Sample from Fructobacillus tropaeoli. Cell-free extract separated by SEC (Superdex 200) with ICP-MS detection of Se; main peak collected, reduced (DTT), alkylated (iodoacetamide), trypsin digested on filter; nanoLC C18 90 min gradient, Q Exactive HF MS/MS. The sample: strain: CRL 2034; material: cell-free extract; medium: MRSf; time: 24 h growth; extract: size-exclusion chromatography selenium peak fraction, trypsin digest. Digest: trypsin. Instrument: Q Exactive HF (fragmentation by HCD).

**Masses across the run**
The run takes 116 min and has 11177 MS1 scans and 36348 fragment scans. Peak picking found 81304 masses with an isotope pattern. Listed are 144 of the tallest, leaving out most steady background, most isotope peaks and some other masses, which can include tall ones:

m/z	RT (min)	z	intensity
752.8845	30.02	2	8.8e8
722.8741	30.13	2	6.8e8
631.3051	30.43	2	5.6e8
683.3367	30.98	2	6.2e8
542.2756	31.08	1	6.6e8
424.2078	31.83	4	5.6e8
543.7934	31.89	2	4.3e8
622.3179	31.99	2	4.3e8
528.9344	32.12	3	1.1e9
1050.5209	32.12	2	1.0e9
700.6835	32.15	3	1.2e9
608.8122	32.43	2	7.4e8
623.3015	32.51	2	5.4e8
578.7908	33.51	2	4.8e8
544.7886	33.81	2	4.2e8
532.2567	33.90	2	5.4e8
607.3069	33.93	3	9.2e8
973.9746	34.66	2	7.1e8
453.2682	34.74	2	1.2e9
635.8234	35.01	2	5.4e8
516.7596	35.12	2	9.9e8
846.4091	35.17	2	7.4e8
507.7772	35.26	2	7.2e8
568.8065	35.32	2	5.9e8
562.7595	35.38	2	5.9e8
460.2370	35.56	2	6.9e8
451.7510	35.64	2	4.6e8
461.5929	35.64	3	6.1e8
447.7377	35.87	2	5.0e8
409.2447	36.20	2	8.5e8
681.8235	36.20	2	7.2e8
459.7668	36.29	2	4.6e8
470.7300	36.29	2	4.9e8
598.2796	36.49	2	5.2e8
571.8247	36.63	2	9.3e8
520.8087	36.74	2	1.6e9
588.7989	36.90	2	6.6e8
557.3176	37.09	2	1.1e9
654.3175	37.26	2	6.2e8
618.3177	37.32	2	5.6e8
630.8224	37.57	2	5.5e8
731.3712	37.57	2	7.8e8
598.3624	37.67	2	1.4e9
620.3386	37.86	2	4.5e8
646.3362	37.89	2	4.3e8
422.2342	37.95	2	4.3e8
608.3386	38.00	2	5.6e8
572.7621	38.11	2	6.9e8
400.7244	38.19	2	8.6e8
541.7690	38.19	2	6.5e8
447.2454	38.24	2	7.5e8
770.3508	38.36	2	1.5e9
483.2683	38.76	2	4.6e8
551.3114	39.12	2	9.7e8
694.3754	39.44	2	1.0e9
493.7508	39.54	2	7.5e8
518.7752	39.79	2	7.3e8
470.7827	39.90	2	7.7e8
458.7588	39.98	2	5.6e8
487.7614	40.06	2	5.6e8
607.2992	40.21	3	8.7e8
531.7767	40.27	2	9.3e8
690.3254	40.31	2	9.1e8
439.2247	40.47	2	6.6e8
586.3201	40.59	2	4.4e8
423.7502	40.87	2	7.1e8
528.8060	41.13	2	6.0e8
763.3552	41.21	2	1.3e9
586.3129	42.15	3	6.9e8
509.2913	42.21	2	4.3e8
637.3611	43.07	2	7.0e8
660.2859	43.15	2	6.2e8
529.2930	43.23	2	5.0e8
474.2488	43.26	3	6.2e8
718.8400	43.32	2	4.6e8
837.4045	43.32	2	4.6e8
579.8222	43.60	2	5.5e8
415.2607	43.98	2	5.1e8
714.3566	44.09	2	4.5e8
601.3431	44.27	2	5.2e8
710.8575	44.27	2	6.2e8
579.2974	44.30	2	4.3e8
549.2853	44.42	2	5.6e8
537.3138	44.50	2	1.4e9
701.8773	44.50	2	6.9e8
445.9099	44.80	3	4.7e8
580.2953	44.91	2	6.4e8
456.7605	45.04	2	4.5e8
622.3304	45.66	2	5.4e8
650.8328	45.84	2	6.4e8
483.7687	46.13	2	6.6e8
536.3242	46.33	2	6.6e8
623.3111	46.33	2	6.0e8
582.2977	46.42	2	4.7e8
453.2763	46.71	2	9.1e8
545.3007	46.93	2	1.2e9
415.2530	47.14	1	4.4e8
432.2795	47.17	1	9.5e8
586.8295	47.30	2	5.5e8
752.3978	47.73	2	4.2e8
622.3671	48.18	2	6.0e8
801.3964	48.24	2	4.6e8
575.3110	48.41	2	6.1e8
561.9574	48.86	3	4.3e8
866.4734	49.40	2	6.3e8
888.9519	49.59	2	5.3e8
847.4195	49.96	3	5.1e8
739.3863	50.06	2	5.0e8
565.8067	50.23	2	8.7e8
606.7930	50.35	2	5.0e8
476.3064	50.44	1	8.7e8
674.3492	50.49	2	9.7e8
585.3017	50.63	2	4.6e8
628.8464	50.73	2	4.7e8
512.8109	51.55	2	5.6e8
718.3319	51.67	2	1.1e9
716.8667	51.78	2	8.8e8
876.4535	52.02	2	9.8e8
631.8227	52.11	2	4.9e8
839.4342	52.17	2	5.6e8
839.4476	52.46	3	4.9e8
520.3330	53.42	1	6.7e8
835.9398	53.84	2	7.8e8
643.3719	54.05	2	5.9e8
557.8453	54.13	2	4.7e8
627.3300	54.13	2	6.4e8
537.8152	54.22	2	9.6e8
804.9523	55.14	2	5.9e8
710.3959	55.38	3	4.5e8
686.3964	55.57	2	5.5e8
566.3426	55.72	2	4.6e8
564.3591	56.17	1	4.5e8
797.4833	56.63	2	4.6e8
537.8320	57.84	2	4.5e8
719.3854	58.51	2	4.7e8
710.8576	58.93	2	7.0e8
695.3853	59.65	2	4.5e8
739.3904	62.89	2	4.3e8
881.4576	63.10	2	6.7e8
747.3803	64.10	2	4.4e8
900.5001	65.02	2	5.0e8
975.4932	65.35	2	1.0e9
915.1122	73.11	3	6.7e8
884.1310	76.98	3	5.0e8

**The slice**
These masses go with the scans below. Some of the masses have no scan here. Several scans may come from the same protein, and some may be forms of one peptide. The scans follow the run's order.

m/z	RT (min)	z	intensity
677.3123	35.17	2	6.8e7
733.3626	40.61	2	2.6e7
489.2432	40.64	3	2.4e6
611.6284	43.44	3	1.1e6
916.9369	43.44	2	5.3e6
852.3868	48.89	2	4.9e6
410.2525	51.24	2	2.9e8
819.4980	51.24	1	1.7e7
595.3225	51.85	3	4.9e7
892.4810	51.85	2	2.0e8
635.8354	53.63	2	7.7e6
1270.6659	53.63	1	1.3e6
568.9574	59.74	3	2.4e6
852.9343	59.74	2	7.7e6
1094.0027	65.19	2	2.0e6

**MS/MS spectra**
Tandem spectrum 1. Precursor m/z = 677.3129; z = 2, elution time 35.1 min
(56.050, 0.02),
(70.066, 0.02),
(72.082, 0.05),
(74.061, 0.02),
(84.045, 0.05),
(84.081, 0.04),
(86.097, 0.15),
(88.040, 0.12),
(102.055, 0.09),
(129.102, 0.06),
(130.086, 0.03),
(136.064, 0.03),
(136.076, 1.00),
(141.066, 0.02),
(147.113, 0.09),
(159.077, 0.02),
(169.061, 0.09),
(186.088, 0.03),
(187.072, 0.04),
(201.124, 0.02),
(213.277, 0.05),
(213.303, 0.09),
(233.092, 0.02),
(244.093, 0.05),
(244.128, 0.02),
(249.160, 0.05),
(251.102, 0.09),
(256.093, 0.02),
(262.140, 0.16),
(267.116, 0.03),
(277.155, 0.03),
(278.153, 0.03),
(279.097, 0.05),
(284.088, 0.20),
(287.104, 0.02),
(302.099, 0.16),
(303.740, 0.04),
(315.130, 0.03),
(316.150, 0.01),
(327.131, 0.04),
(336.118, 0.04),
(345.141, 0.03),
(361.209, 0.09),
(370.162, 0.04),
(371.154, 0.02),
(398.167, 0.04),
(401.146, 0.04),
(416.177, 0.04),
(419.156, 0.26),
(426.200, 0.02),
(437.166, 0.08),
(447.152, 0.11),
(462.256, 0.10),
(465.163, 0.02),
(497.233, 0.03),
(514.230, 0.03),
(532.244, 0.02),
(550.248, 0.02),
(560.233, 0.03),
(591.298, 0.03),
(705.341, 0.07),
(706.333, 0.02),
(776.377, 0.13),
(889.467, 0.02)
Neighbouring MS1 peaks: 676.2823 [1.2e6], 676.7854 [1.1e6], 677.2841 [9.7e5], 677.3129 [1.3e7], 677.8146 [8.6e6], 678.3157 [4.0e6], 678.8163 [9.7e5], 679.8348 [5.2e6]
Call: EGDYLANETVDK (confidence 99%)
Source protein: Glucokinase (FTRO_0030260, A0A3F3H0D9)
Peaks accounted for:
(56.050, 0.02) [n/a],
(70.066, 0.02) [n/a],
(72.082, 0.05) [imm(V)],
(74.061, 0.02) [imm(T)],
(84.045, 0.05) [imm(E-H2O)],
(84.081, 0.04) [imm(K-NH3)],
(86.097, 0.15) [imm(L/I)],
(88.040, 0.12) [imm(D)],
(102.055, 0.09) [a1],
(129.102, 0.06) [y1-H2O],
(130.086, 0.03) [y1-NH3],
(136.064, 0.03) [n/a],
(136.076, 1.00) [imm(Y)],
(141.066, 0.02) [n/a],
(147.113, 0.09) [y1],
(159.077, 0.02) [a2],
(169.061, 0.09) [b2-H2O],
(186.088, 0.03) [int. AN],
(187.072, 0.04) [b2],
(201.124, 0.02) [int. TV],
(213.277, 0.05) [n/a],
(213.303, 0.09) [n/a],
(233.092, 0.02) [n/a],
(244.093, 0.05) [int. NE],
(244.128, 0.02) [y2-H2O],
(249.160, 0.05) [int. YL-CO],
(251.102, 0.09) [int. DY-CO],
(256.093, 0.02) [n/a],
(262.140, 0.16) [y2],
(267.116, 0.03) [n/a],
(277.155, 0.03) [int. YL],
(278.153, 0.03) [n/a],
(279.097, 0.05) [int. DY],
(284.088, 0.20) [b3-H2O],
(287.104, 0.02) [n/a],
(302.099, 0.16) [b3],
(303.740, 0.04) [n/a],
(315.130, 0.03) [int. ANE],
(316.150, 0.01) [int. TVD],
(327.131, 0.04) [int. NET-H2O],
(336.118, 0.04) [int. GDY],
(345.141, 0.03) [int. NET],
(361.209, 0.09) [y3],
(370.162, 0.04) [n/a],
(371.154, 0.02) [n/a],
(398.167, 0.04) [n/a],
(401.146, 0.04) [n/a],
(416.177, 0.04) [int. ANET],
(419.156, 0.26) [n/a],
(426.200, 0.02) [n/a],
(437.166, 0.08) [a4],
(447.152, 0.11) [b4-H2O],
(462.256, 0.10) [y4],
(465.163, 0.02) [b4],
(497.233, 0.03) [n/a],
(514.230, 0.03) [n/a],
(532.244, 0.02) [n/a],
(550.248, 0.02) [n/a],
(560.233, 0.03) [b5-H2O],
(591.298, 0.03) [y5],
(705.341, 0.07) [y6],
(706.333, 0.02) [n/a],
(776.377, 0.13) [y7],
(889.467, 0.02) [y8]

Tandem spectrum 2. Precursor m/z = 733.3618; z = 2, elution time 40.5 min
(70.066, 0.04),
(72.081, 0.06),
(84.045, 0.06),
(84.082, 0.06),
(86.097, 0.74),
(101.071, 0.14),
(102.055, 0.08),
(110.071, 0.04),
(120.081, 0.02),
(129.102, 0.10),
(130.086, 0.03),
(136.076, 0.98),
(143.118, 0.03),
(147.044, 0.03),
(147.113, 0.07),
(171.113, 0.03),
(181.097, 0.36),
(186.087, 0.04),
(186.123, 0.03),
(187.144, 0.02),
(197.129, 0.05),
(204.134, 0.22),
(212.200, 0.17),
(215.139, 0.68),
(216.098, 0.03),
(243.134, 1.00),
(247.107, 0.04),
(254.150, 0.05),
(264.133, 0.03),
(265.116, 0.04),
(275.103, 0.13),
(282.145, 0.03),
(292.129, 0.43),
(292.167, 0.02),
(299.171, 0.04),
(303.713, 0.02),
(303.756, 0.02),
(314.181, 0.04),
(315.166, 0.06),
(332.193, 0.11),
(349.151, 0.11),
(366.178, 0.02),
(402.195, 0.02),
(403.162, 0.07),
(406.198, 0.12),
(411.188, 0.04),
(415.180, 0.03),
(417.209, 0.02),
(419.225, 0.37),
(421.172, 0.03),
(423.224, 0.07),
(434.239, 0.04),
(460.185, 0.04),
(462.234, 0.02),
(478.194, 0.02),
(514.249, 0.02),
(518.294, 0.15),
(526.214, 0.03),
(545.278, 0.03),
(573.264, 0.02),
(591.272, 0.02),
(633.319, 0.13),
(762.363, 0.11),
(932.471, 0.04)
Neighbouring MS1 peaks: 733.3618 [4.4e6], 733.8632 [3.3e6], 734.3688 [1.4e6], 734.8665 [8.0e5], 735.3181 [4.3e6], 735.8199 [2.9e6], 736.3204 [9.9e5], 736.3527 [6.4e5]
Call: LEYQGIEDVSQGK (confidence 99%)
Source protein: Phosphoribosylformylglycinamidine synthase subunit PurS (purS, A0A3F3HBG0)
Peaks accounted for:
(70.066, 0.04) [n/a],
(72.081, 0.06) [imm(V)],
(84.045, 0.06) [imm(E-H2O)],
(84.082, 0.06) [imm(K-NH3)],
(86.097, 0.74) [imm(L/I)],
(101.071, 0.14) [imm(Q)],
(102.055, 0.08) [imm(E)],
(110.071, 0.04) [n/a],
(120.081, 0.02) [n/a],
(129.102, 0.10) [y1-H2O],
(130.086, 0.03) [y1-NH3],
(136.076, 0.98) [imm(Y)],
(143.118, 0.03) [int. GI-CO],
(147.044, 0.03) [n/a],
(147.113, 0.07) [y1],
(171.113, 0.03) [int. GI],
(181.097, 0.36) [n/a],
(186.087, 0.04) [int. QG],
(186.123, 0.03) [y2-H2O],
(187.144, 0.02) [n/a],
(197.129, 0.05) [n/a],
(204.134, 0.22) [y2],
(212.200, 0.17) [n/a],
(215.139, 0.68) [a2],
(216.098, 0.03) [int. SQ],
(243.134, 1.00) [b2],
(247.107, 0.04) [n/a],
(254.150, 0.05) [n/a],
(264.133, 0.03) [int. YQ-CO],
(265.116, 0.04) [n/a],
(275.103, 0.13) [n/a],
(282.145, 0.03) [n/a],
(292.129, 0.43) [int. YQ],
(292.167, 0.02) [n/a],
(299.171, 0.04) [int. QGI],
(303.713, 0.02) [n/a],
(303.756, 0.02) [n/a],
(314.181, 0.04) [y3-H2O],
(315.166, 0.06) [y3-NH3],
(332.193, 0.11) [y3],
(349.151, 0.11) [int. YQG],
(366.178, 0.02) [n/a],
(402.195, 0.02) [y4-NH3],
(403.162, 0.07) [int. EYQ-H2O],
(406.198, 0.12) [b3],
(411.188, 0.04) [n/a],
(415.180, 0.03) [int. GIED],
(417.209, 0.02) [n/a],
(419.225, 0.37) [y4],
(421.172, 0.03) [int. EYQ],
(423.224, 0.07) [n/a],
(434.239, 0.04) [n/a],
(460.185, 0.04) [n/a],
(462.234, 0.02) [int. YQGI],
(478.194, 0.02) [int. EYQG],
(514.249, 0.02) [n/a],
(518.294, 0.15) [y5],
(526.214, 0.03) [n/a],
(545.278, 0.03) [n/a],
(573.264, 0.02) [b5-H2O],
(591.272, 0.02) [b5],
(633.319, 0.13) [y6],
(762.363, 0.11) [y7],
(932.471, 0.04) [y9]

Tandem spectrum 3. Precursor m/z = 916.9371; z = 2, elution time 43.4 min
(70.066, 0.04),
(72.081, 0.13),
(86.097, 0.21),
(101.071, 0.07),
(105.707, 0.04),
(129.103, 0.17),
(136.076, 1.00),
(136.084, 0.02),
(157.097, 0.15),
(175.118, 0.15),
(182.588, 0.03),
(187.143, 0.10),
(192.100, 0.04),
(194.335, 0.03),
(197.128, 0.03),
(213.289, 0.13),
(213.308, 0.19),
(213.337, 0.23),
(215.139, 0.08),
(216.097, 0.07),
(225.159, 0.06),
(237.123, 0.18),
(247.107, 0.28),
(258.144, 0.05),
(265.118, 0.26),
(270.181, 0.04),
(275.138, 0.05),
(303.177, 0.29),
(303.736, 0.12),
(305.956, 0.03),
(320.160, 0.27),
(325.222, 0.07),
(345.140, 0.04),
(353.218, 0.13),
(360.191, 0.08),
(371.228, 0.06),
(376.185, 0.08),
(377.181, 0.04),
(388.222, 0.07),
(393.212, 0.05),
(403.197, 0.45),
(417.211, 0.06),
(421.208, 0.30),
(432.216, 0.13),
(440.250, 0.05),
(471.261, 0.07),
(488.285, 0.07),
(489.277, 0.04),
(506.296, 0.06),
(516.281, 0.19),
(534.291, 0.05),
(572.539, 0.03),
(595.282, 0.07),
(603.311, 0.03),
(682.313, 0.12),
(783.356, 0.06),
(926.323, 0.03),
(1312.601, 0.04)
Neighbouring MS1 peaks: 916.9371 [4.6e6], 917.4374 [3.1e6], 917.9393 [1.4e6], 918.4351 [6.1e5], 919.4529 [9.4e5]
Call: GVYTLSQEATTSYEGAR (confidence 99%)
Source protein: Cysteine desulfurase (R53137_KAKDMLNK_01311, A0ABM9MZF2)
Peaks accounted for:
(70.066, 0.04) [n/a],
(72.081, 0.13) [imm(V)],
(86.097, 0.21) [imm(L/I)],
(101.071, 0.07) [imm(Q)],
(105.707, 0.04) [n/a],
(129.103, 0.17) [a2],
(136.076, 1.00) [imm(Y)],
(136.084, 0.02) [n/a],
(157.097, 0.15) [b2],
(175.118, 0.15) [y1],
(182.588, 0.03) [n/a],
(187.143, 0.10) [int. TL-CO],
(192.100, 0.04) [n/a],
(194.335, 0.03) [n/a],
(197.128, 0.03) [int. TL-H2O],
(213.289, 0.13) [n/a],
(213.308, 0.19) [n/a],
(213.337, 0.23) [n/a],
(215.139, 0.08) [int. TL],
(216.097, 0.07) [int. SQ],
(225.159, 0.06) [n/a],
(237.123, 0.18) [int. YT-CO],
(247.107, 0.28) [int. YT-H2O],
(258.144, 0.05) [n/a],
(265.118, 0.26) [int. YT],
(270.181, 0.04) [n/a],
(275.138, 0.05) [n/a],
(303.177, 0.29) [y3],
(303.736, 0.12) [n/a],
(305.956, 0.03) [n/a],
(320.160, 0.27) [b3],
(325.222, 0.07) [n/a],
(345.140, 0.04) [int. SQE],
(353.218, 0.13) [n/a],
(360.191, 0.08) [n/a],
(371.228, 0.06) [n/a],
(376.185, 0.08) [n/a],
(377.181, 0.04) [n/a],
(388.222, 0.07) [n/a],
(393.212, 0.05) [a4],
(403.197, 0.45) [b4-H2O],
(417.211, 0.06) [n/a],
(421.208, 0.30) [b4],
(432.216, 0.13) [y4],
(440.250, 0.05) [n/a],
(471.261, 0.07) [n/a],
(488.285, 0.07) [n/a],
(489.277, 0.04) [n/a],
(506.296, 0.06) [a5],
(516.281, 0.19) [b5-H2O],
(534.291, 0.05) [b5],
(572.539, 0.03) [n/a],
(595.282, 0.07) [y5],
(603.311, 0.03) [b6-H2O],
(682.313, 0.12) [y6],
(783.356, 0.06) [y7],
(926.323, 0.03) [n/a],
(1312.601, 0.04) [n/a]

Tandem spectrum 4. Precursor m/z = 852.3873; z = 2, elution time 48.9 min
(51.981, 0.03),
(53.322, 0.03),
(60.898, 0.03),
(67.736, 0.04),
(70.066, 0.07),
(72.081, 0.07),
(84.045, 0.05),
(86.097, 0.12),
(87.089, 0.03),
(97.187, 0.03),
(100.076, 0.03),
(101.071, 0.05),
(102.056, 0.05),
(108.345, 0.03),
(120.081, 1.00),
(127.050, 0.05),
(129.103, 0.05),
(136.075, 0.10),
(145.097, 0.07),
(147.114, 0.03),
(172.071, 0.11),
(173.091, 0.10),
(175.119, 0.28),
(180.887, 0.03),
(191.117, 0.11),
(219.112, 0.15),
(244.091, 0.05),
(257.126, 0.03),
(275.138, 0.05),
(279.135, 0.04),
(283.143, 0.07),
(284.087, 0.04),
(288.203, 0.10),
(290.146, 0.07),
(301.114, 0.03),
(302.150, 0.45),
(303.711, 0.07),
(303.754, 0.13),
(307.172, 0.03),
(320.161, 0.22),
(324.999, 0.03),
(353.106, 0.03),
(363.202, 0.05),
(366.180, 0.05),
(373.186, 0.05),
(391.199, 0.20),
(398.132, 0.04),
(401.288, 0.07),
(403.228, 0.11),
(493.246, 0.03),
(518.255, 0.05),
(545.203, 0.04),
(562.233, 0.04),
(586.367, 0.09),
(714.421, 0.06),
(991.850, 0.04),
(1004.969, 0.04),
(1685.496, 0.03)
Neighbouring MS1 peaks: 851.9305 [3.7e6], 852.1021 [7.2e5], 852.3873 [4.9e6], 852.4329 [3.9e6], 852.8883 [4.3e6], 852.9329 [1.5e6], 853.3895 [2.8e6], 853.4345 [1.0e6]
Call: ATFAFYNNQEDLDR (confidence 99%)
Source protein: Cysteine desulfurase (R53137_KAKDMLNK_01311, A0ABM9MZF2)
Peaks accounted for:
(51.981, 0.03) [n/a],
(53.322, 0.03) [n/a],
(60.898, 0.03) [n/a],
(67.736, 0.04) [n/a],
(70.066, 0.07) [n/a],
(72.081, 0.07) [n/a],
(84.045, 0.05) [imm(E-H2O)],
(86.097, 0.12) [imm(L/I)],
(87.089, 0.03) [n/a],
(97.187, 0.03) [n/a],
(100.076, 0.03) [n/a],
(101.071, 0.05) [imm(Q)],
(102.056, 0.05) [imm(E)],
(108.345, 0.03) [n/a],
(120.081, 1.00) [imm(F)],
(127.050, 0.05) [n/a],
(129.103, 0.05) [n/a],
(136.075, 0.10) [imm(Y)],
(145.097, 0.07) [a2],
(147.114, 0.03) [n/a],
(172.071, 0.11) [n/a],
(173.091, 0.10) [b2],
(175.119, 0.28) [y1],
(180.887, 0.03) [n/a],
(191.117, 0.11) [int. FA-CO],
(219.112, 0.15) [int. FA],
(244.091, 0.05) [n/a],
(257.126, 0.03) [n/a],
(275.138, 0.05) [n/a],
(279.135, 0.04) [n/a],
(283.143, 0.07) [n/a],
(284.087, 0.04) [n/a],
(288.203, 0.10) [n/a],
(290.146, 0.07) [y2],
(301.114, 0.03) [n/a],
(302.150, 0.45) [b3-H2O],
(303.711, 0.07) [n/a],
(303.754, 0.13) [n/a],
(307.172, 0.03) [n/a],
(320.161, 0.22) [b3],
(324.999, 0.03) [n/a],
(353.106, 0.03) [n/a],
(363.202, 0.05) [a4],
(366.180, 0.05) [int. FAF],
(373.186, 0.05) [b4-H2O],
(391.199, 0.20) [b4],
(398.132, 0.04) [n/a],
(401.288, 0.07) [n/a],
(403.228, 0.11) [y3],
(493.246, 0.03) [n/a],
(518.255, 0.05) [y4],
(545.203, 0.04) [n/a],
(562.233, 0.04) [n/a],
(586.367, 0.09) [n/a],
(714.421, 0.06) [n/a],
(991.850, 0.04) [n/a],
(1004.969, 0.04) [n/a],
(1685.496, 0.03) [n/a]
Further peaks fit a co-eluting peptide: GNENFNLAEQGQILR/2 at m/z 851.93, with b2 at 172.071, y2 at 288.203, b3 at 301.114, y3 at 401.288, y5 at 586.367, y6 at 714.421

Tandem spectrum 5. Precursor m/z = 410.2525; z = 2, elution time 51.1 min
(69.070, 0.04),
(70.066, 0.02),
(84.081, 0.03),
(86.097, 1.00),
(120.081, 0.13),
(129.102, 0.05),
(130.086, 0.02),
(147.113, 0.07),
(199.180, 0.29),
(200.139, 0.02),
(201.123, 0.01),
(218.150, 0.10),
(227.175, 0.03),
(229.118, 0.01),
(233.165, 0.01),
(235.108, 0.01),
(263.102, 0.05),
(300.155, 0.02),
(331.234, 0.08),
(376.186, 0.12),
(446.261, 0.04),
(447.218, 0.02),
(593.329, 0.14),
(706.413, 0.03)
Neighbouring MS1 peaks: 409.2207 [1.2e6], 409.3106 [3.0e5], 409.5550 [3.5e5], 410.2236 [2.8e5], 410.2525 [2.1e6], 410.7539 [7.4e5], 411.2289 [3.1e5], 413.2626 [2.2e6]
Call: IIFDLAK (confidence 99%)
Source protein: Glucokinase (FTRO_0030260, A0A3F3H0D9)
Peaks accounted for:
(69.070, 0.04) [n/a],
(70.066, 0.02) [n/a],
(84.081, 0.03) [imm(K-NH3)],
(86.097, 1.00) [imm(L/I)],
(120.081, 0.13) [imm(F)],
(129.102, 0.05) [y1-H2O],
(130.086, 0.02) [y1-NH3],
(147.113, 0.07) [y1],
(199.180, 0.29) [a2],
(200.139, 0.02) [y2-H2O],
(201.123, 0.01) [y2-NH3],
(218.150, 0.10) [y2],
(227.175, 0.03) [b2],
(229.118, 0.01) [int. DL],
(233.165, 0.01) [n/a],
(235.108, 0.01) [int. FD-CO],
(263.102, 0.05) [int. FD],
(300.155, 0.02) [int. DLA],
(331.234, 0.08) [y3],
(376.186, 0.12) [int. IFD],
(446.261, 0.04) [y4],
(447.218, 0.02) [n/a],
(593.329, 0.14) [y5],
(706.413, 0.03) [y6]

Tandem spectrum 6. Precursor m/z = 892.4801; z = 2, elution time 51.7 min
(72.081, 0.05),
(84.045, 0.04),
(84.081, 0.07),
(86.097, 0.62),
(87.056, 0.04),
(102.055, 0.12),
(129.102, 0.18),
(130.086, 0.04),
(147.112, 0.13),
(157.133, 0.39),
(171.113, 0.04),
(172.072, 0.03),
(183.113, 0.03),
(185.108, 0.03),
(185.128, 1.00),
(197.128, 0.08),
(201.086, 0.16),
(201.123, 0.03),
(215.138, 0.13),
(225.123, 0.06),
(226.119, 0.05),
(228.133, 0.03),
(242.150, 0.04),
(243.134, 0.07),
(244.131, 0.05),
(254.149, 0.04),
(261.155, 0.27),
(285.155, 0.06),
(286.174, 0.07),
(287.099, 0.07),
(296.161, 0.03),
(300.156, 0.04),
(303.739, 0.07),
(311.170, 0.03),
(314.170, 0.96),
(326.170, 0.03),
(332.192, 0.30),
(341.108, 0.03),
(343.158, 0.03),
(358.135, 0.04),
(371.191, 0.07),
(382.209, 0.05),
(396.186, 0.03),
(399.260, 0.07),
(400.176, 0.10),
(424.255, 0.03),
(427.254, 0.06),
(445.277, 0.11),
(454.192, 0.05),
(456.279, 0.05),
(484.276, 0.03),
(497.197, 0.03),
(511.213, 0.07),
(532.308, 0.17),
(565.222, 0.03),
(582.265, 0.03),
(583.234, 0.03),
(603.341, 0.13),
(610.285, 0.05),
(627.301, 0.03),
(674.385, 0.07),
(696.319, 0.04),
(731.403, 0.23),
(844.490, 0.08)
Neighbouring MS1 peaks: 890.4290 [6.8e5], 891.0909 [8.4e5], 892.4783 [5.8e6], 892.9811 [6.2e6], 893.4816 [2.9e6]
Call: LAELGNDAGVIGAASLANK (confidence 99%)
Source protein: Glucokinase (FTRO_0030260, A0A3F3H0D9)
Peaks accounted for:
(72.081, 0.05) [imm(V)],
(84.045, 0.04) [imm(E-H2O)],
(84.081, 0.07) [imm(K-NH3)],
(86.097, 0.62) [imm(L/I)],
(87.056, 0.04) [imm(N)],
(102.055, 0.12) [imm(E)],
(129.102, 0.18) [y1-H2O],
(130.086, 0.04) [y1-NH3],
(147.112, 0.13) [y1],
(157.133, 0.39) [a2],
(171.113, 0.04) [int. LG],
(172.072, 0.03) [int. GN],
(183.113, 0.03) [int. SL-H2O],
(185.108, 0.03) [n/a],
(185.128, 1.00) [b2],
(197.128, 0.08) [n/a],
(201.086, 0.16) [int. AE],
(201.123, 0.03) [int. SL],
(215.138, 0.13) [int. EL-CO],
(225.123, 0.06) [int. EL-H2O],
(226.119, 0.05) [n/a],
(228.133, 0.03) [int. AGV],
(242.150, 0.04) [int. IGA],
(243.134, 0.07) [int. EL],
(244.131, 0.05) [y2-NH3],
(254.149, 0.04) [n/a],
(261.155, 0.27) [y2],
(285.155, 0.06) [int. LGN],
(286.174, 0.07) [a3],
(287.099, 0.07) [int. GND],
(296.161, 0.03) [b3-H2O],
(300.156, 0.04) [int. ELG],
(303.739, 0.07) [n/a],
(311.170, 0.03) [n/a],
(314.170, 0.96) [b3],
(326.170, 0.03) [n/a],
(332.192, 0.30) [y3],
(341.108, 0.03) [n/a],
(343.158, 0.03) [int. DAGV],
(358.135, 0.04) [int. GNDA],
(371.191, 0.07) [int. AELG],
(382.209, 0.05) [n/a],
(396.186, 0.03) [n/a],
(399.260, 0.07) [a4],
(400.176, 0.10) [n/a],
(424.255, 0.03) [n/a],
(427.254, 0.06) [b4],
(445.277, 0.11) [y4],
(454.192, 0.05) [n/a],
(456.279, 0.05) [a5],
(484.276, 0.03) [b5],
(497.197, 0.03) [n/a],
(511.213, 0.07) [n/a],
(532.308, 0.17) [y5],
(565.222, 0.03) [n/a],
(582.265, 0.03) [n/a],
(583.234, 0.03) [n/a],
(603.341, 0.13) [y6],
(610.285, 0.05) [n/a],
(627.301, 0.03) [n/a],
(674.385, 0.07) [y7],
(696.319, 0.04) [b7-NH3],
(731.403, 0.23) [y8],
(844.490, 0.08) [y9]

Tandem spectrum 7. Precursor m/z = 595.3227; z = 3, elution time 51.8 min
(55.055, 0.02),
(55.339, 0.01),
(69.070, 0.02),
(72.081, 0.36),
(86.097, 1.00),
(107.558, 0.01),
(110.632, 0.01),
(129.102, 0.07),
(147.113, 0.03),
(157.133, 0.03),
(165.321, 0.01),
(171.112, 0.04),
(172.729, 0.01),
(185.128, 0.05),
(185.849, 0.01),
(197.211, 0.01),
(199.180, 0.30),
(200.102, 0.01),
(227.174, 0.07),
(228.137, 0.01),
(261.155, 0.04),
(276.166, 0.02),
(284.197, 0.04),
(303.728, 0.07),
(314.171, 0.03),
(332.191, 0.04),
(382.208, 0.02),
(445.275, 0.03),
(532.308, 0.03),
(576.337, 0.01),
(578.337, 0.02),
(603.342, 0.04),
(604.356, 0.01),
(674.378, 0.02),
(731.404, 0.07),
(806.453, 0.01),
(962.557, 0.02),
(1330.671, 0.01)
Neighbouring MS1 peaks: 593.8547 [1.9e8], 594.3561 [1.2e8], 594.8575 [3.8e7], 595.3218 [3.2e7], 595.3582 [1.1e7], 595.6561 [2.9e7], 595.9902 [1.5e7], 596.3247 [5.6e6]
Same neutral mass as scan 6, at another charge and at about the same time. Shared peaks include scan 6's y1, y2, y3, y4, y5, y6, y7 and y8.
Call: LAELGNDAGVIGAASLANK (confidence 99%)
Source protein: Glucokinase (FTRO_0030260, A0A3F3H0D9)
Peaks accounted for:
(55.055, 0.02) [n/a],
(55.339, 0.01) [n/a],
(69.070, 0.02) [n/a],
(72.081, 0.36) [imm(V)],
(86.097, 1.00) [imm(L/I)],
(107.558, 0.01) [n/a],
(110.632, 0.01) [n/a],
(129.102, 0.07) [y1-H2O],
(147.113, 0.03) [y1],
(157.133, 0.03) [a2],
(165.321, 0.01) [n/a],
(171.112, 0.04) [int. LG],
(172.729, 0.01) [n/a],
(185.128, 0.05) [b2],
(185.849, 0.01) [n/a],
(197.211, 0.01) [n/a],
(199.180, 0.30) [n/a],
(200.102, 0.01) [int. GAA],
(227.174, 0.07) [n/a],
(228.137, 0.01) [n/a],
(261.155, 0.04) [y2],
(276.166, 0.02) [n/a],
(284.197, 0.04) [n/a],
(303.728, 0.07) [n/a],
(314.171, 0.03) [b3],
(332.191, 0.04) [y3],
(382.208, 0.02) [n/a],
(445.275, 0.03) [y4],
(532.308, 0.03) [y5],
(576.337, 0.01) [n/a],
(578.337, 0.02) [n/a],
(603.342, 0.04) [y6],
(604.356, 0.01) [n/a],
(674.378, 0.02) [y7],
(731.404, 0.07) [y8],
(806.453, 0.01) [n/a],
(962.557, 0.02) [n/a],
(1330.671, 0.01) [n/a]

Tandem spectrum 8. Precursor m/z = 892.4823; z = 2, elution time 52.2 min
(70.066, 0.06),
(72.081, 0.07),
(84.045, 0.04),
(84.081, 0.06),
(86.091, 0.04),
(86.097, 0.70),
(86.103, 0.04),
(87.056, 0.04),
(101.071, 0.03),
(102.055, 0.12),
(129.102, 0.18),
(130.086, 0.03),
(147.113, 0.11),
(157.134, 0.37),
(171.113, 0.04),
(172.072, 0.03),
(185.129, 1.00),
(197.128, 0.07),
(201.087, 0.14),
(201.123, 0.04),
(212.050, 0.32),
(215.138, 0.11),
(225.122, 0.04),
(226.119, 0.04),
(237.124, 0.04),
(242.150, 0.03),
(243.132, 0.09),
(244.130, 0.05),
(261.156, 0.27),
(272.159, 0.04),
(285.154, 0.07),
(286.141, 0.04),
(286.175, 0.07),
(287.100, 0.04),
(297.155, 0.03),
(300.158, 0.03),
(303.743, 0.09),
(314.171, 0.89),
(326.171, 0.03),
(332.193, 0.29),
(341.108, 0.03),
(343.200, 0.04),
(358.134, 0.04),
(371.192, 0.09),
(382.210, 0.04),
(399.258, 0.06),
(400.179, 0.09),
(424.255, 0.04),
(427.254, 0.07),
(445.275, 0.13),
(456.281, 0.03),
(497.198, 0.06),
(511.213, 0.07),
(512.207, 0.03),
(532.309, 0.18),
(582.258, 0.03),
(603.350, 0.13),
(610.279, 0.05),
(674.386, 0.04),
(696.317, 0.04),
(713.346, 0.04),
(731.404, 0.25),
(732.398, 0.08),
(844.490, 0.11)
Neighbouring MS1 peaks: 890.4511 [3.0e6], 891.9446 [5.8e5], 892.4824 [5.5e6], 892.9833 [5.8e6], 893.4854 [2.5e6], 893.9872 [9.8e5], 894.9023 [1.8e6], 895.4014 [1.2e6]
The same neutral mass as scan 7, at another charge and at about the same time. Recurring here: that scan's y1, y2, y3, y4, y5, y6, y7 and y8.
Call: LAELGNDAGVIGAASLANK (confidence 99%)
Source protein: Glucokinase (FTRO_0030260, A0A3F3H0D9)
Peaks accounted for:
(70.066, 0.06) [n/a],
(72.081, 0.07) [imm(V)],
(84.045, 0.04) [imm(E-H2O)],
(84.081, 0.06) [imm(K-NH3)],
(86.091, 0.04) [n/a],
(86.097, 0.70) [imm(L/I)],
(86.103, 0.04) [n/a],
(87.056, 0.04) [imm(N)],
(101.071, 0.03) [n/a],
(102.055, 0.12) [imm(E)],
(129.102, 0.18) [y1-H2O],
(130.086, 0.03) [y1-NH3],
(147.113, 0.11) [y1],
(157.134, 0.37) [a2],
(171.113, 0.04) [int. LG],
(172.072, 0.03) [int. GN],
(185.129, 1.00) [b2],
(197.128, 0.07) [n/a],
(201.087, 0.14) [int. AE],
(201.123, 0.04) [int. SL],
(212.050, 0.32) [n/a],
(215.138, 0.11) [int. EL-CO],
(225.122, 0.04) [int. EL-H2O],
(226.119, 0.04) [n/a],
(237.124, 0.04) [n/a],
(242.150, 0.03) [int. IGA],
(243.132, 0.09) [int. EL],
(244.130, 0.05) [y2-NH3],
(261.156, 0.27) [y2],
(272.159, 0.04) [int. ASL],
(285.154, 0.07) [int. LGN],
(286.141, 0.04) [n/a],
(286.175, 0.07) [a3],
(287.100, 0.04) [int. GND],
(297.155, 0.03) [n/a],
(300.158, 0.03) [int. ELG],
(303.743, 0.09) [n/a],
(314.171, 0.89) [b3],
(326.171, 0.03) [n/a],
(332.193, 0.29) [y3],
(341.108, 0.03) [n/a],
(343.200, 0.04) [int. AASL],
(358.134, 0.04) [int. GNDA],
(371.192, 0.09) [int. AELG],
(382.210, 0.04) [n/a],
(399.258, 0.06) [a4],
(400.179, 0.09) [n/a],
(424.255, 0.04) [n/a],
(427.254, 0.07) [b4],
(445.275, 0.13) [y4],
(456.281, 0.03) [n/a],
(497.198, 0.06) [n/a],
(511.213, 0.07) [n/a],
(512.207, 0.03) [n/a],
(532.309, 0.18) [y5],
(582.258, 0.03) [n/a],
(603.350, 0.13) [y6],
(610.279, 0.05) [n/a],
(674.386, 0.04) [y7],
(696.317, 0.04) [b7-NH3],
(713.346, 0.04) [b7],
(731.404, 0.25) [y8],
(732.398, 0.08) [n/a],
(844.490, 0.11) [y9]

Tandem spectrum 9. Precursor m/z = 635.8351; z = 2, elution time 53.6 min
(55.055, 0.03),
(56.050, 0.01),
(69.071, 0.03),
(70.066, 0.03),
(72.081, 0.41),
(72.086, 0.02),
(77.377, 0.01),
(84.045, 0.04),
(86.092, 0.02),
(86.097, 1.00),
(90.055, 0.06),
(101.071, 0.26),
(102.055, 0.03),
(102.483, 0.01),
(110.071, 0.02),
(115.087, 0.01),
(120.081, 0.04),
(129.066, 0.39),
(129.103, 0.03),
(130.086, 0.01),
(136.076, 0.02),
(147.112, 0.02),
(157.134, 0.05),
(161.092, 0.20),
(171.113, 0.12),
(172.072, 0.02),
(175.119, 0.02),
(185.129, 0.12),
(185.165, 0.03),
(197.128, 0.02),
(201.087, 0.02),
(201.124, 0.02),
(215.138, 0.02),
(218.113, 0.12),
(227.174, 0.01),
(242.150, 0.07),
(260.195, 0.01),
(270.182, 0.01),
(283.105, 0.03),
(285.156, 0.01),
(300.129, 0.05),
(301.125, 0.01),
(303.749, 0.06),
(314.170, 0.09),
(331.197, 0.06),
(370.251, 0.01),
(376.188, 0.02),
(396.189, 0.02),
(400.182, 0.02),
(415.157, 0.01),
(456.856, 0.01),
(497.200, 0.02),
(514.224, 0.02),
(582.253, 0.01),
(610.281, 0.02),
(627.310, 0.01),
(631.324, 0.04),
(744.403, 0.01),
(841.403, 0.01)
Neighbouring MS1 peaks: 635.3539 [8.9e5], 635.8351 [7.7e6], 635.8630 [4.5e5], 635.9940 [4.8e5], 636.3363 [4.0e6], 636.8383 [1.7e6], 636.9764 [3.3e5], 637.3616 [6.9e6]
Compared with scan 6, this peptide measures about 513.29 Da lighter. Shared peaks include scan 6's b2 and b3. Moved by the same mass: scan 6's y6 to 90.055 (y1 here), y7 to 161.092 (y2 here), y8 to 218.113 (y3 here), y9 to 331.197 (y4 here).
Call: LAELGNDAGVIGAA (confidence 99%)
Source protein: Glucokinase (FTRO_0030260, A0A3F3H0D9)
Peaks accounted for:
(55.055, 0.03) [n/a],
(56.050, 0.01) [n/a],
(69.071, 0.03) [n/a],
(70.066, 0.03) [n/a],
(72.081, 0.41) [imm(V)],
(72.086, 0.02) [n/a],
(77.377, 0.01) [n/a],
(84.045, 0.04) [imm(E-H2O)],
(86.092, 0.02) [n/a],
(86.097, 1.00) [imm(L/I)],
(90.055, 0.06) [y1],
(101.071, 0.26) [int. AG-CO],
(102.055, 0.03) [imm(E)],
(102.483, 0.01) [n/a],
(110.071, 0.02) [n/a],
(115.087, 0.01) [n/a],
(120.081, 0.04) [n/a],
(129.066, 0.39) [int. AG],
(129.103, 0.03) [n/a],
(130.086, 0.01) [n/a],
(136.076, 0.02) [n/a],
(147.112, 0.02) [n/a],
(157.134, 0.05) [a2],
(161.092, 0.20) [y2],
(171.113, 0.12) [int. LG],
(172.072, 0.02) [int. GN],
(175.119, 0.02) [n/a],
(185.129, 0.12) [b2],
(185.165, 0.03) [n/a],
(197.128, 0.02) [n/a],
(201.087, 0.02) [int. AE],
(201.124, 0.02) [n/a],
(215.138, 0.02) [n/a],
(218.113, 0.12) [y3],
(227.174, 0.01) [n/a],
(242.150, 0.07) [int. IGA],
(260.195, 0.01) [n/a],
(270.182, 0.01) [int. GVI],
(283.105, 0.03) [n/a],
(285.156, 0.01) [int. LGN],
(300.129, 0.05) [n/a],
(301.125, 0.01) [n/a],
(303.749, 0.06) [n/a],
(314.170, 0.09) [b3],
(331.197, 0.06) [y4],
(370.251, 0.01) [n/a],
(376.188, 0.02) [n/a],
(396.189, 0.02) [n/a],
(400.182, 0.02) [int. LGND],
(415.157, 0.01) [n/a],
(456.856, 0.01) [n/a],
(497.200, 0.02) [n/a],
(514.224, 0.02) [n/a],
(582.253, 0.01) [n/a],
(610.281, 0.02) [n/a],
(627.310, 0.01) [n/a],
(631.324, 0.04) [n/a],
(744.403, 0.01) [n/a],
(841.403, 0.01) [b9]

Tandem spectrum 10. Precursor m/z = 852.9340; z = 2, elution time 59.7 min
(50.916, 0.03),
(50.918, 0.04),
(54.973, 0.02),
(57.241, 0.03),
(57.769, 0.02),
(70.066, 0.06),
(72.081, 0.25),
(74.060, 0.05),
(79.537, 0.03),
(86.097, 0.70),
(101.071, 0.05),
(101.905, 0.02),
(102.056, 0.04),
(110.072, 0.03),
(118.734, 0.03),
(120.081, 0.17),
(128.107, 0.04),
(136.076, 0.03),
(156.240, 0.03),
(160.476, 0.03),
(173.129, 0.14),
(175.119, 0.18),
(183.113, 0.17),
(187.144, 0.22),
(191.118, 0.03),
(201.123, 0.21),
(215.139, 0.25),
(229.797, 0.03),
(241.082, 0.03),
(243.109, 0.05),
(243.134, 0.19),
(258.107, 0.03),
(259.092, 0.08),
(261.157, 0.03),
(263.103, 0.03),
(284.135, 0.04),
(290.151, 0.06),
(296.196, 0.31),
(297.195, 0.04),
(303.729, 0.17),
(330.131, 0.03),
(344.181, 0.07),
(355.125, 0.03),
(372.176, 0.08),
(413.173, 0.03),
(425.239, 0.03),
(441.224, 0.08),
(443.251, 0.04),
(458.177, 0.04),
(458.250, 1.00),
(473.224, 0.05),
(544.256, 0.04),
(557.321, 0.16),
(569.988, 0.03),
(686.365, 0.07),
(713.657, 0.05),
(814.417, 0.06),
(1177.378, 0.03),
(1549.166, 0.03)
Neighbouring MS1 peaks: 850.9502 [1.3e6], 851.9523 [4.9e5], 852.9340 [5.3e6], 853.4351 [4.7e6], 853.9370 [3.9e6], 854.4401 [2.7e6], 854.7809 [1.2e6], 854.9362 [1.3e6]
Call: VTLEEATFQEVPWR (confidence 99%)
Source protein: Cysteine desulfurase (R53137_KAKDMLNK_01311, A0ABM9MZF2)
Peaks accounted for:
(50.916, 0.03) [n/a],
(50.918, 0.04) [n/a],
(54.973, 0.02) [n/a],
(57.241, 0.03) [n/a],
(57.769, 0.02) [n/a],
(70.066, 0.06) [imm(P)],
(72.081, 0.25) [imm(V)],
(74.060, 0.05) [imm(T)],
(79.537, 0.03) [n/a],
(86.097, 0.70) [imm(L/I)],
(101.071, 0.05) [imm(Q)],
(101.905, 0.02) [n/a],
(102.056, 0.04) [imm(E)],
(110.072, 0.03) [n/a],
(118.734, 0.03) [n/a],
(120.081, 0.17) [imm(F)],
(128.107, 0.04) [n/a],
(136.076, 0.03) [n/a],
(156.240, 0.03) [n/a],
(160.476, 0.03) [n/a],
(173.129, 0.14) [a2],
(175.119, 0.18) [y1],
(183.113, 0.17) [b2-H2O],
(187.144, 0.22) [int. TL-CO],
(191.118, 0.03) [n/a],
(201.123, 0.21) [b2],
(215.139, 0.25) [int. TL],
(229.797, 0.03) [n/a],
(241.082, 0.03) [int. EE-H2O],
(243.109, 0.05) [n/a],
(243.134, 0.19) [int. LE],
(258.107, 0.03) [int. QE],
(259.092, 0.08) [int. EE],
(261.157, 0.03) [n/a],
(263.103, 0.03) [n/a],
(284.135, 0.04) [n/a],
(290.151, 0.06) [n/a],
(296.196, 0.31) [b3-H2O],
(297.195, 0.04) [n/a],
(303.729, 0.17) [n/a],
(330.131, 0.03) [int. EEA],
(344.181, 0.07) [int. TLE],
(355.125, 0.03) [n/a],
(372.176, 0.08) [int. LEE],
(413.173, 0.03) [n/a],
(425.239, 0.03) [b4-H2O],
(441.224, 0.08) [y3-NH3],
(443.251, 0.04) [b4],
(458.177, 0.04) [n/a],
(458.250, 1.00) [y3],
(473.224, 0.05) [int. TLEE],
(544.256, 0.04) [n/a],
(557.321, 0.16) [y4],
(569.988, 0.03) [n/a],
(686.365, 0.07) [y5],
(713.657, 0.05) [n/a],
(814.417, 0.06) [y6],
(1177.378, 0.03) [n/a],
(1549.166, 0.03) [n/a]

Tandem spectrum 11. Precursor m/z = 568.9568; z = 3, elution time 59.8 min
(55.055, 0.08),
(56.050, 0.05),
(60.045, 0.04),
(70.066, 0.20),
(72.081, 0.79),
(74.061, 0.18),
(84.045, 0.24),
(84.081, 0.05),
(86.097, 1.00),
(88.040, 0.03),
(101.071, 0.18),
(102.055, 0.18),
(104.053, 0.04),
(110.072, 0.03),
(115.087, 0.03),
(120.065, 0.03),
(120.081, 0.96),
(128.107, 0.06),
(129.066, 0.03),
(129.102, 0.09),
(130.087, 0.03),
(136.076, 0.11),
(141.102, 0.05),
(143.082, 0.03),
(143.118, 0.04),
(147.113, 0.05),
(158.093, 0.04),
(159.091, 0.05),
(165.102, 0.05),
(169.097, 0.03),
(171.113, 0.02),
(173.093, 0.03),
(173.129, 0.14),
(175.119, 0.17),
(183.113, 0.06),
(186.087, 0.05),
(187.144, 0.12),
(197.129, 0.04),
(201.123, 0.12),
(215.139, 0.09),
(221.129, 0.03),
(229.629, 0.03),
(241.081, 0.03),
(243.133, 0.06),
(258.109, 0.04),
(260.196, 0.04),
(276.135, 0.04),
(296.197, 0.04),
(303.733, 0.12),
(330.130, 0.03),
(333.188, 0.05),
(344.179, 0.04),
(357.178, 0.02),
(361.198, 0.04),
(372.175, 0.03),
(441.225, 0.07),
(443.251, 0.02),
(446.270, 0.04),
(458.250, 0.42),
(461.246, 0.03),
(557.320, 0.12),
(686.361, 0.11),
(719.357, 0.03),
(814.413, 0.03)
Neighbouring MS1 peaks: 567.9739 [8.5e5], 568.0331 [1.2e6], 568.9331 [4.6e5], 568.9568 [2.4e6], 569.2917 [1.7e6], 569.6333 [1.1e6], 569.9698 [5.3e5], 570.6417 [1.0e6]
Same neutral mass as scan 10, at another charge and at about the same time. Shared peaks include that scan's b2, b4, y1, y3, y4, y5 and y6.
Call: VTLEEATFQEVPWR (confidence 99%)
Source protein: Cysteine desulfurase (R53137_KAKDMLNK_01311, A0ABM9MZF2)
Peaks accounted for:
(55.055, 0.08) [n/a],
(56.050, 0.05) [n/a],
(60.045, 0.04) [n/a],
(70.066, 0.20) [imm(P)],
(72.081, 0.79) [imm(V)],
(74.061, 0.18) [imm(T)],
(84.045, 0.24) [imm(E-H2O)],
(84.081, 0.05) [n/a],
(86.097, 1.00) [imm(L/I)],
(88.040, 0.03) [n/a],
(101.071, 0.18) [imm(Q)],
(102.055, 0.18) [imm(E)],
(104.053, 0.04) [n/a],
(110.072, 0.03) [n/a],
(115.087, 0.03) [n/a],
(120.065, 0.03) [n/a],
(120.081, 0.96) [imm(F)],
(128.107, 0.06) [n/a],
(129.066, 0.03) [n/a],
(129.102, 0.09) [n/a],
(130.087, 0.03) [n/a],
(136.076, 0.11) [n/a],
(141.102, 0.05) [n/a],
(143.082, 0.03) [n/a],
(143.118, 0.04) [n/a],
(147.113, 0.05) [n/a],
(158.093, 0.04) [y1-NH3],
(159.091, 0.05) [imm(W)],
(165.102, 0.05) [n/a],
(169.097, 0.03) [n/a],
(171.113, 0.02) [n/a],
(173.093, 0.03) [int. AT],
(173.129, 0.14) [a2],
(175.119, 0.17) [y1],
(183.113, 0.06) [b2-H2O],
(186.087, 0.05) [n/a],
(187.144, 0.12) [int. TL-CO],
(197.129, 0.04) [int. VP],
(201.123, 0.12) [b2],
(215.139, 0.09) [int. TL],
(221.129, 0.03) [n/a],
(229.629, 0.03) [y3²⁺],
(241.081, 0.03) [n/a],
(243.133, 0.06) [int. LE],
(258.109, 0.04) [int. QE],
(260.196, 0.04) [n/a],
(276.135, 0.04) [int. FQ],
(296.197, 0.04) [b3-H2O],
(303.733, 0.12) [n/a],
(330.130, 0.03) [int. EEA],
(333.188, 0.05) [n/a],
(344.179, 0.04) [int. TLE],
(357.178, 0.02) [int. QEV],
(361.198, 0.04) [y2],
(372.175, 0.03) [int. LEE],
(441.225, 0.07) [y3-NH3],
(443.251, 0.02) [b4],
(446.270, 0.04) [n/a],
(458.250, 0.42) [y3],
(461.246, 0.03) [n/a],
(557.320, 0.12) [y4],
(686.361, 0.11) [y5],
(719.357, 0.03) [n/a],
(814.413, 0.03) [y6]

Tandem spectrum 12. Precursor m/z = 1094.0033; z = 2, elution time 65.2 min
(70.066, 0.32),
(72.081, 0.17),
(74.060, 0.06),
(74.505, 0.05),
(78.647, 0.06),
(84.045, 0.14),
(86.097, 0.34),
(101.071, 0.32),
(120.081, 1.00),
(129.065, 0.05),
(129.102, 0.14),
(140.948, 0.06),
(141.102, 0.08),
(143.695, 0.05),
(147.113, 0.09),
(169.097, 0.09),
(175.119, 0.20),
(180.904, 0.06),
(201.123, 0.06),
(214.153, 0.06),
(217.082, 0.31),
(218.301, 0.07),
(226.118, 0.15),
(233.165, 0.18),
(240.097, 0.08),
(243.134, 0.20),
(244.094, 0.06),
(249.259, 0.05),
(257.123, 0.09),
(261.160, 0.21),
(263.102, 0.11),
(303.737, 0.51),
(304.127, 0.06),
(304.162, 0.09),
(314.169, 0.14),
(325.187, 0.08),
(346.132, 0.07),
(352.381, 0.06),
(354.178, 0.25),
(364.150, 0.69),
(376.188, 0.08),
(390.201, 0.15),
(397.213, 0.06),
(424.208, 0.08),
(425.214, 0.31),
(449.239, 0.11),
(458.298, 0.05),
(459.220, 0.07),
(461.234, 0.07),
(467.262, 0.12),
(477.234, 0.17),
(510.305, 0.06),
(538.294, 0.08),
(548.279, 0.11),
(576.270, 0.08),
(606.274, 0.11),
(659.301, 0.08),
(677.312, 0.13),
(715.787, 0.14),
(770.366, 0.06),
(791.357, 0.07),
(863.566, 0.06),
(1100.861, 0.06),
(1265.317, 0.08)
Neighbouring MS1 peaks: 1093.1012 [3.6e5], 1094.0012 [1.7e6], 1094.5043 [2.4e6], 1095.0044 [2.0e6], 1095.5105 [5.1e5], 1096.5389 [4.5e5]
Call: TDFLEAMTPVQYGGEMIER (confidence 90%)
Source protein: Cysteine desulfurase (R53137_KAKDMLNK_01311, A0ABM9MZF2)
Peaks accounted for:
(70.066, 0.32) [imm(P)],
(72.081, 0.17) [imm(V)],
(74.060, 0.06) [a1],
(74.505, 0.05) [n/a],
(78.647, 0.06) [n/a],
(84.045, 0.14) [imm(E-H2O)],
(86.097, 0.34) [imm(L/I)],
(101.071, 0.32) [imm(Q)],
(120.081, 1.00) [imm(F)],
(129.065, 0.05) [n/a],
(129.102, 0.14) [n/a],
(140.948, 0.06) [n/a],
(141.102, 0.08) [n/a],
(143.695, 0.05) [n/a],
(147.113, 0.09) [n/a],
(169.097, 0.09) [n/a],
(175.119, 0.20) [y1],
(180.904, 0.06) [n/a],
(201.123, 0.06) [n/a],
(214.153, 0.06) [n/a],
(217.082, 0.31) [b2],
(218.301, 0.07) [n/a],
(226.118, 0.15) [n/a],
(233.165, 0.18) [int. FL-CO],
(240.097, 0.08) [n/a],
(243.134, 0.20) [int. LE],
(244.094, 0.06) [int. GGE],
(249.259, 0.05) [n/a],
(257.123, 0.09) [n/a],
(261.160, 0.21) [int. FL],
(263.102, 0.11) [int. DF],
(303.737, 0.51) [n/a],
(304.127, 0.06) [n/a],
(304.162, 0.09) [y2],
(314.169, 0.14) [int. LEA],
(325.187, 0.08) [int. PVQ],
(346.132, 0.07) [n/a],
(352.381, 0.06) [n/a],
(354.178, 0.25) [n/a],
(364.150, 0.69) [b3],
(376.188, 0.08) [int. DFL],
(390.201, 0.15) [int. FLE],
(397.213, 0.06) [n/a],
(424.208, 0.08) [n/a],
(425.214, 0.31) [n/a],
(449.239, 0.11) [a4],
(458.298, 0.05) [n/a],
(459.220, 0.07) [b4-H2O],
(461.234, 0.07) [n/a],
(467.262, 0.12) [n/a],
(477.234, 0.17) [b4],
(510.305, 0.06) [n/a],
(538.294, 0.08) [n/a],
(548.279, 0.11) [y4],
(576.270, 0.08) [n/a],
(606.274, 0.11) [b5],
(659.301, 0.08) [b6-H2O],
(677.312, 0.13) [b6],
(715.787, 0.14) [n/a],
(770.366, 0.06) [n/a],
(791.357, 0.07) [n/a],
(863.566, 0.06) [n/a],
(1100.861, 0.06) [n/a],
(1265.317, 0.08) [n/a]

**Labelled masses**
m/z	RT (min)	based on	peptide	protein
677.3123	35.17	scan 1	EGDYLANETVDK	Glucokinase (A0A3F3H0D9)
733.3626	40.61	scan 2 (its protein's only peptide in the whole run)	LEYQGIEDVSQGK	purS (rests on one peptide)
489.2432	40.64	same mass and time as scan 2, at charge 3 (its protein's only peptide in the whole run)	LEYQGIEDVSQGK	purS (rests on one peptide)
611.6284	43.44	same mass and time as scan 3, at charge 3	GVYTLSQEATTSYEGAR	Cysteine desulfurase (A0ABM9MZF2)
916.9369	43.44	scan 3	GVYTLSQEATTSYEGAR	Cysteine desulfurase (A0ABM9MZF2)
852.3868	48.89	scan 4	ATFAFYNNQEDLDR	Cysteine desulfurase (A0ABM9MZF2)
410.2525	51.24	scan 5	IIFDLAK	Glucokinase (A0A3F3H0D9)
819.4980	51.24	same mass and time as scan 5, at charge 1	IIFDLAK	Glucokinase (A0A3F3H0D9)
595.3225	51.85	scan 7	LAELGNDAGVIGAASLANK	Glucokinase (A0A3F3H0D9)
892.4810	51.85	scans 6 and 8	LAELGNDAGVIGAASLANK	Glucokinase (A0A3F3H0D9)
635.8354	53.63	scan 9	LAELGNDAGVIGAA	Glucokinase (A0A3F3H0D9)
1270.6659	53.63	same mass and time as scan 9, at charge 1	LAELGNDAGVIGAA	Glucokinase (A0A3F3H0D9)
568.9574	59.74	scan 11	VTLEEATFQEVPWR	Cysteine desulfurase (A0ABM9MZF2)
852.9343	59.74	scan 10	VTLEEATFQEVPWR	Cysteine desulfurase (A0ABM9MZF2)
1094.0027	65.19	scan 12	TDFLEAMTPVQYGGEMIER	Cysteine desulfurase (A0ABM9MZF2)

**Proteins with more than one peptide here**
- Scans 1, 5, 6, 7, 8 and 9: 4 peptides of Glucokinase (FTRO_0030260, A0A3F3H0D9). These scans cover residues 225-243 and 301-319 of its 326 residues.
- Scans 3, 4, 10, 11 and 12: 4 peptides of Cysteine desulfurase (R53137_KAKDMLNK_01311, A0ABM9MZF2). These scans cover residues 53-69, 236-268 and 378-391 of its 404 residues.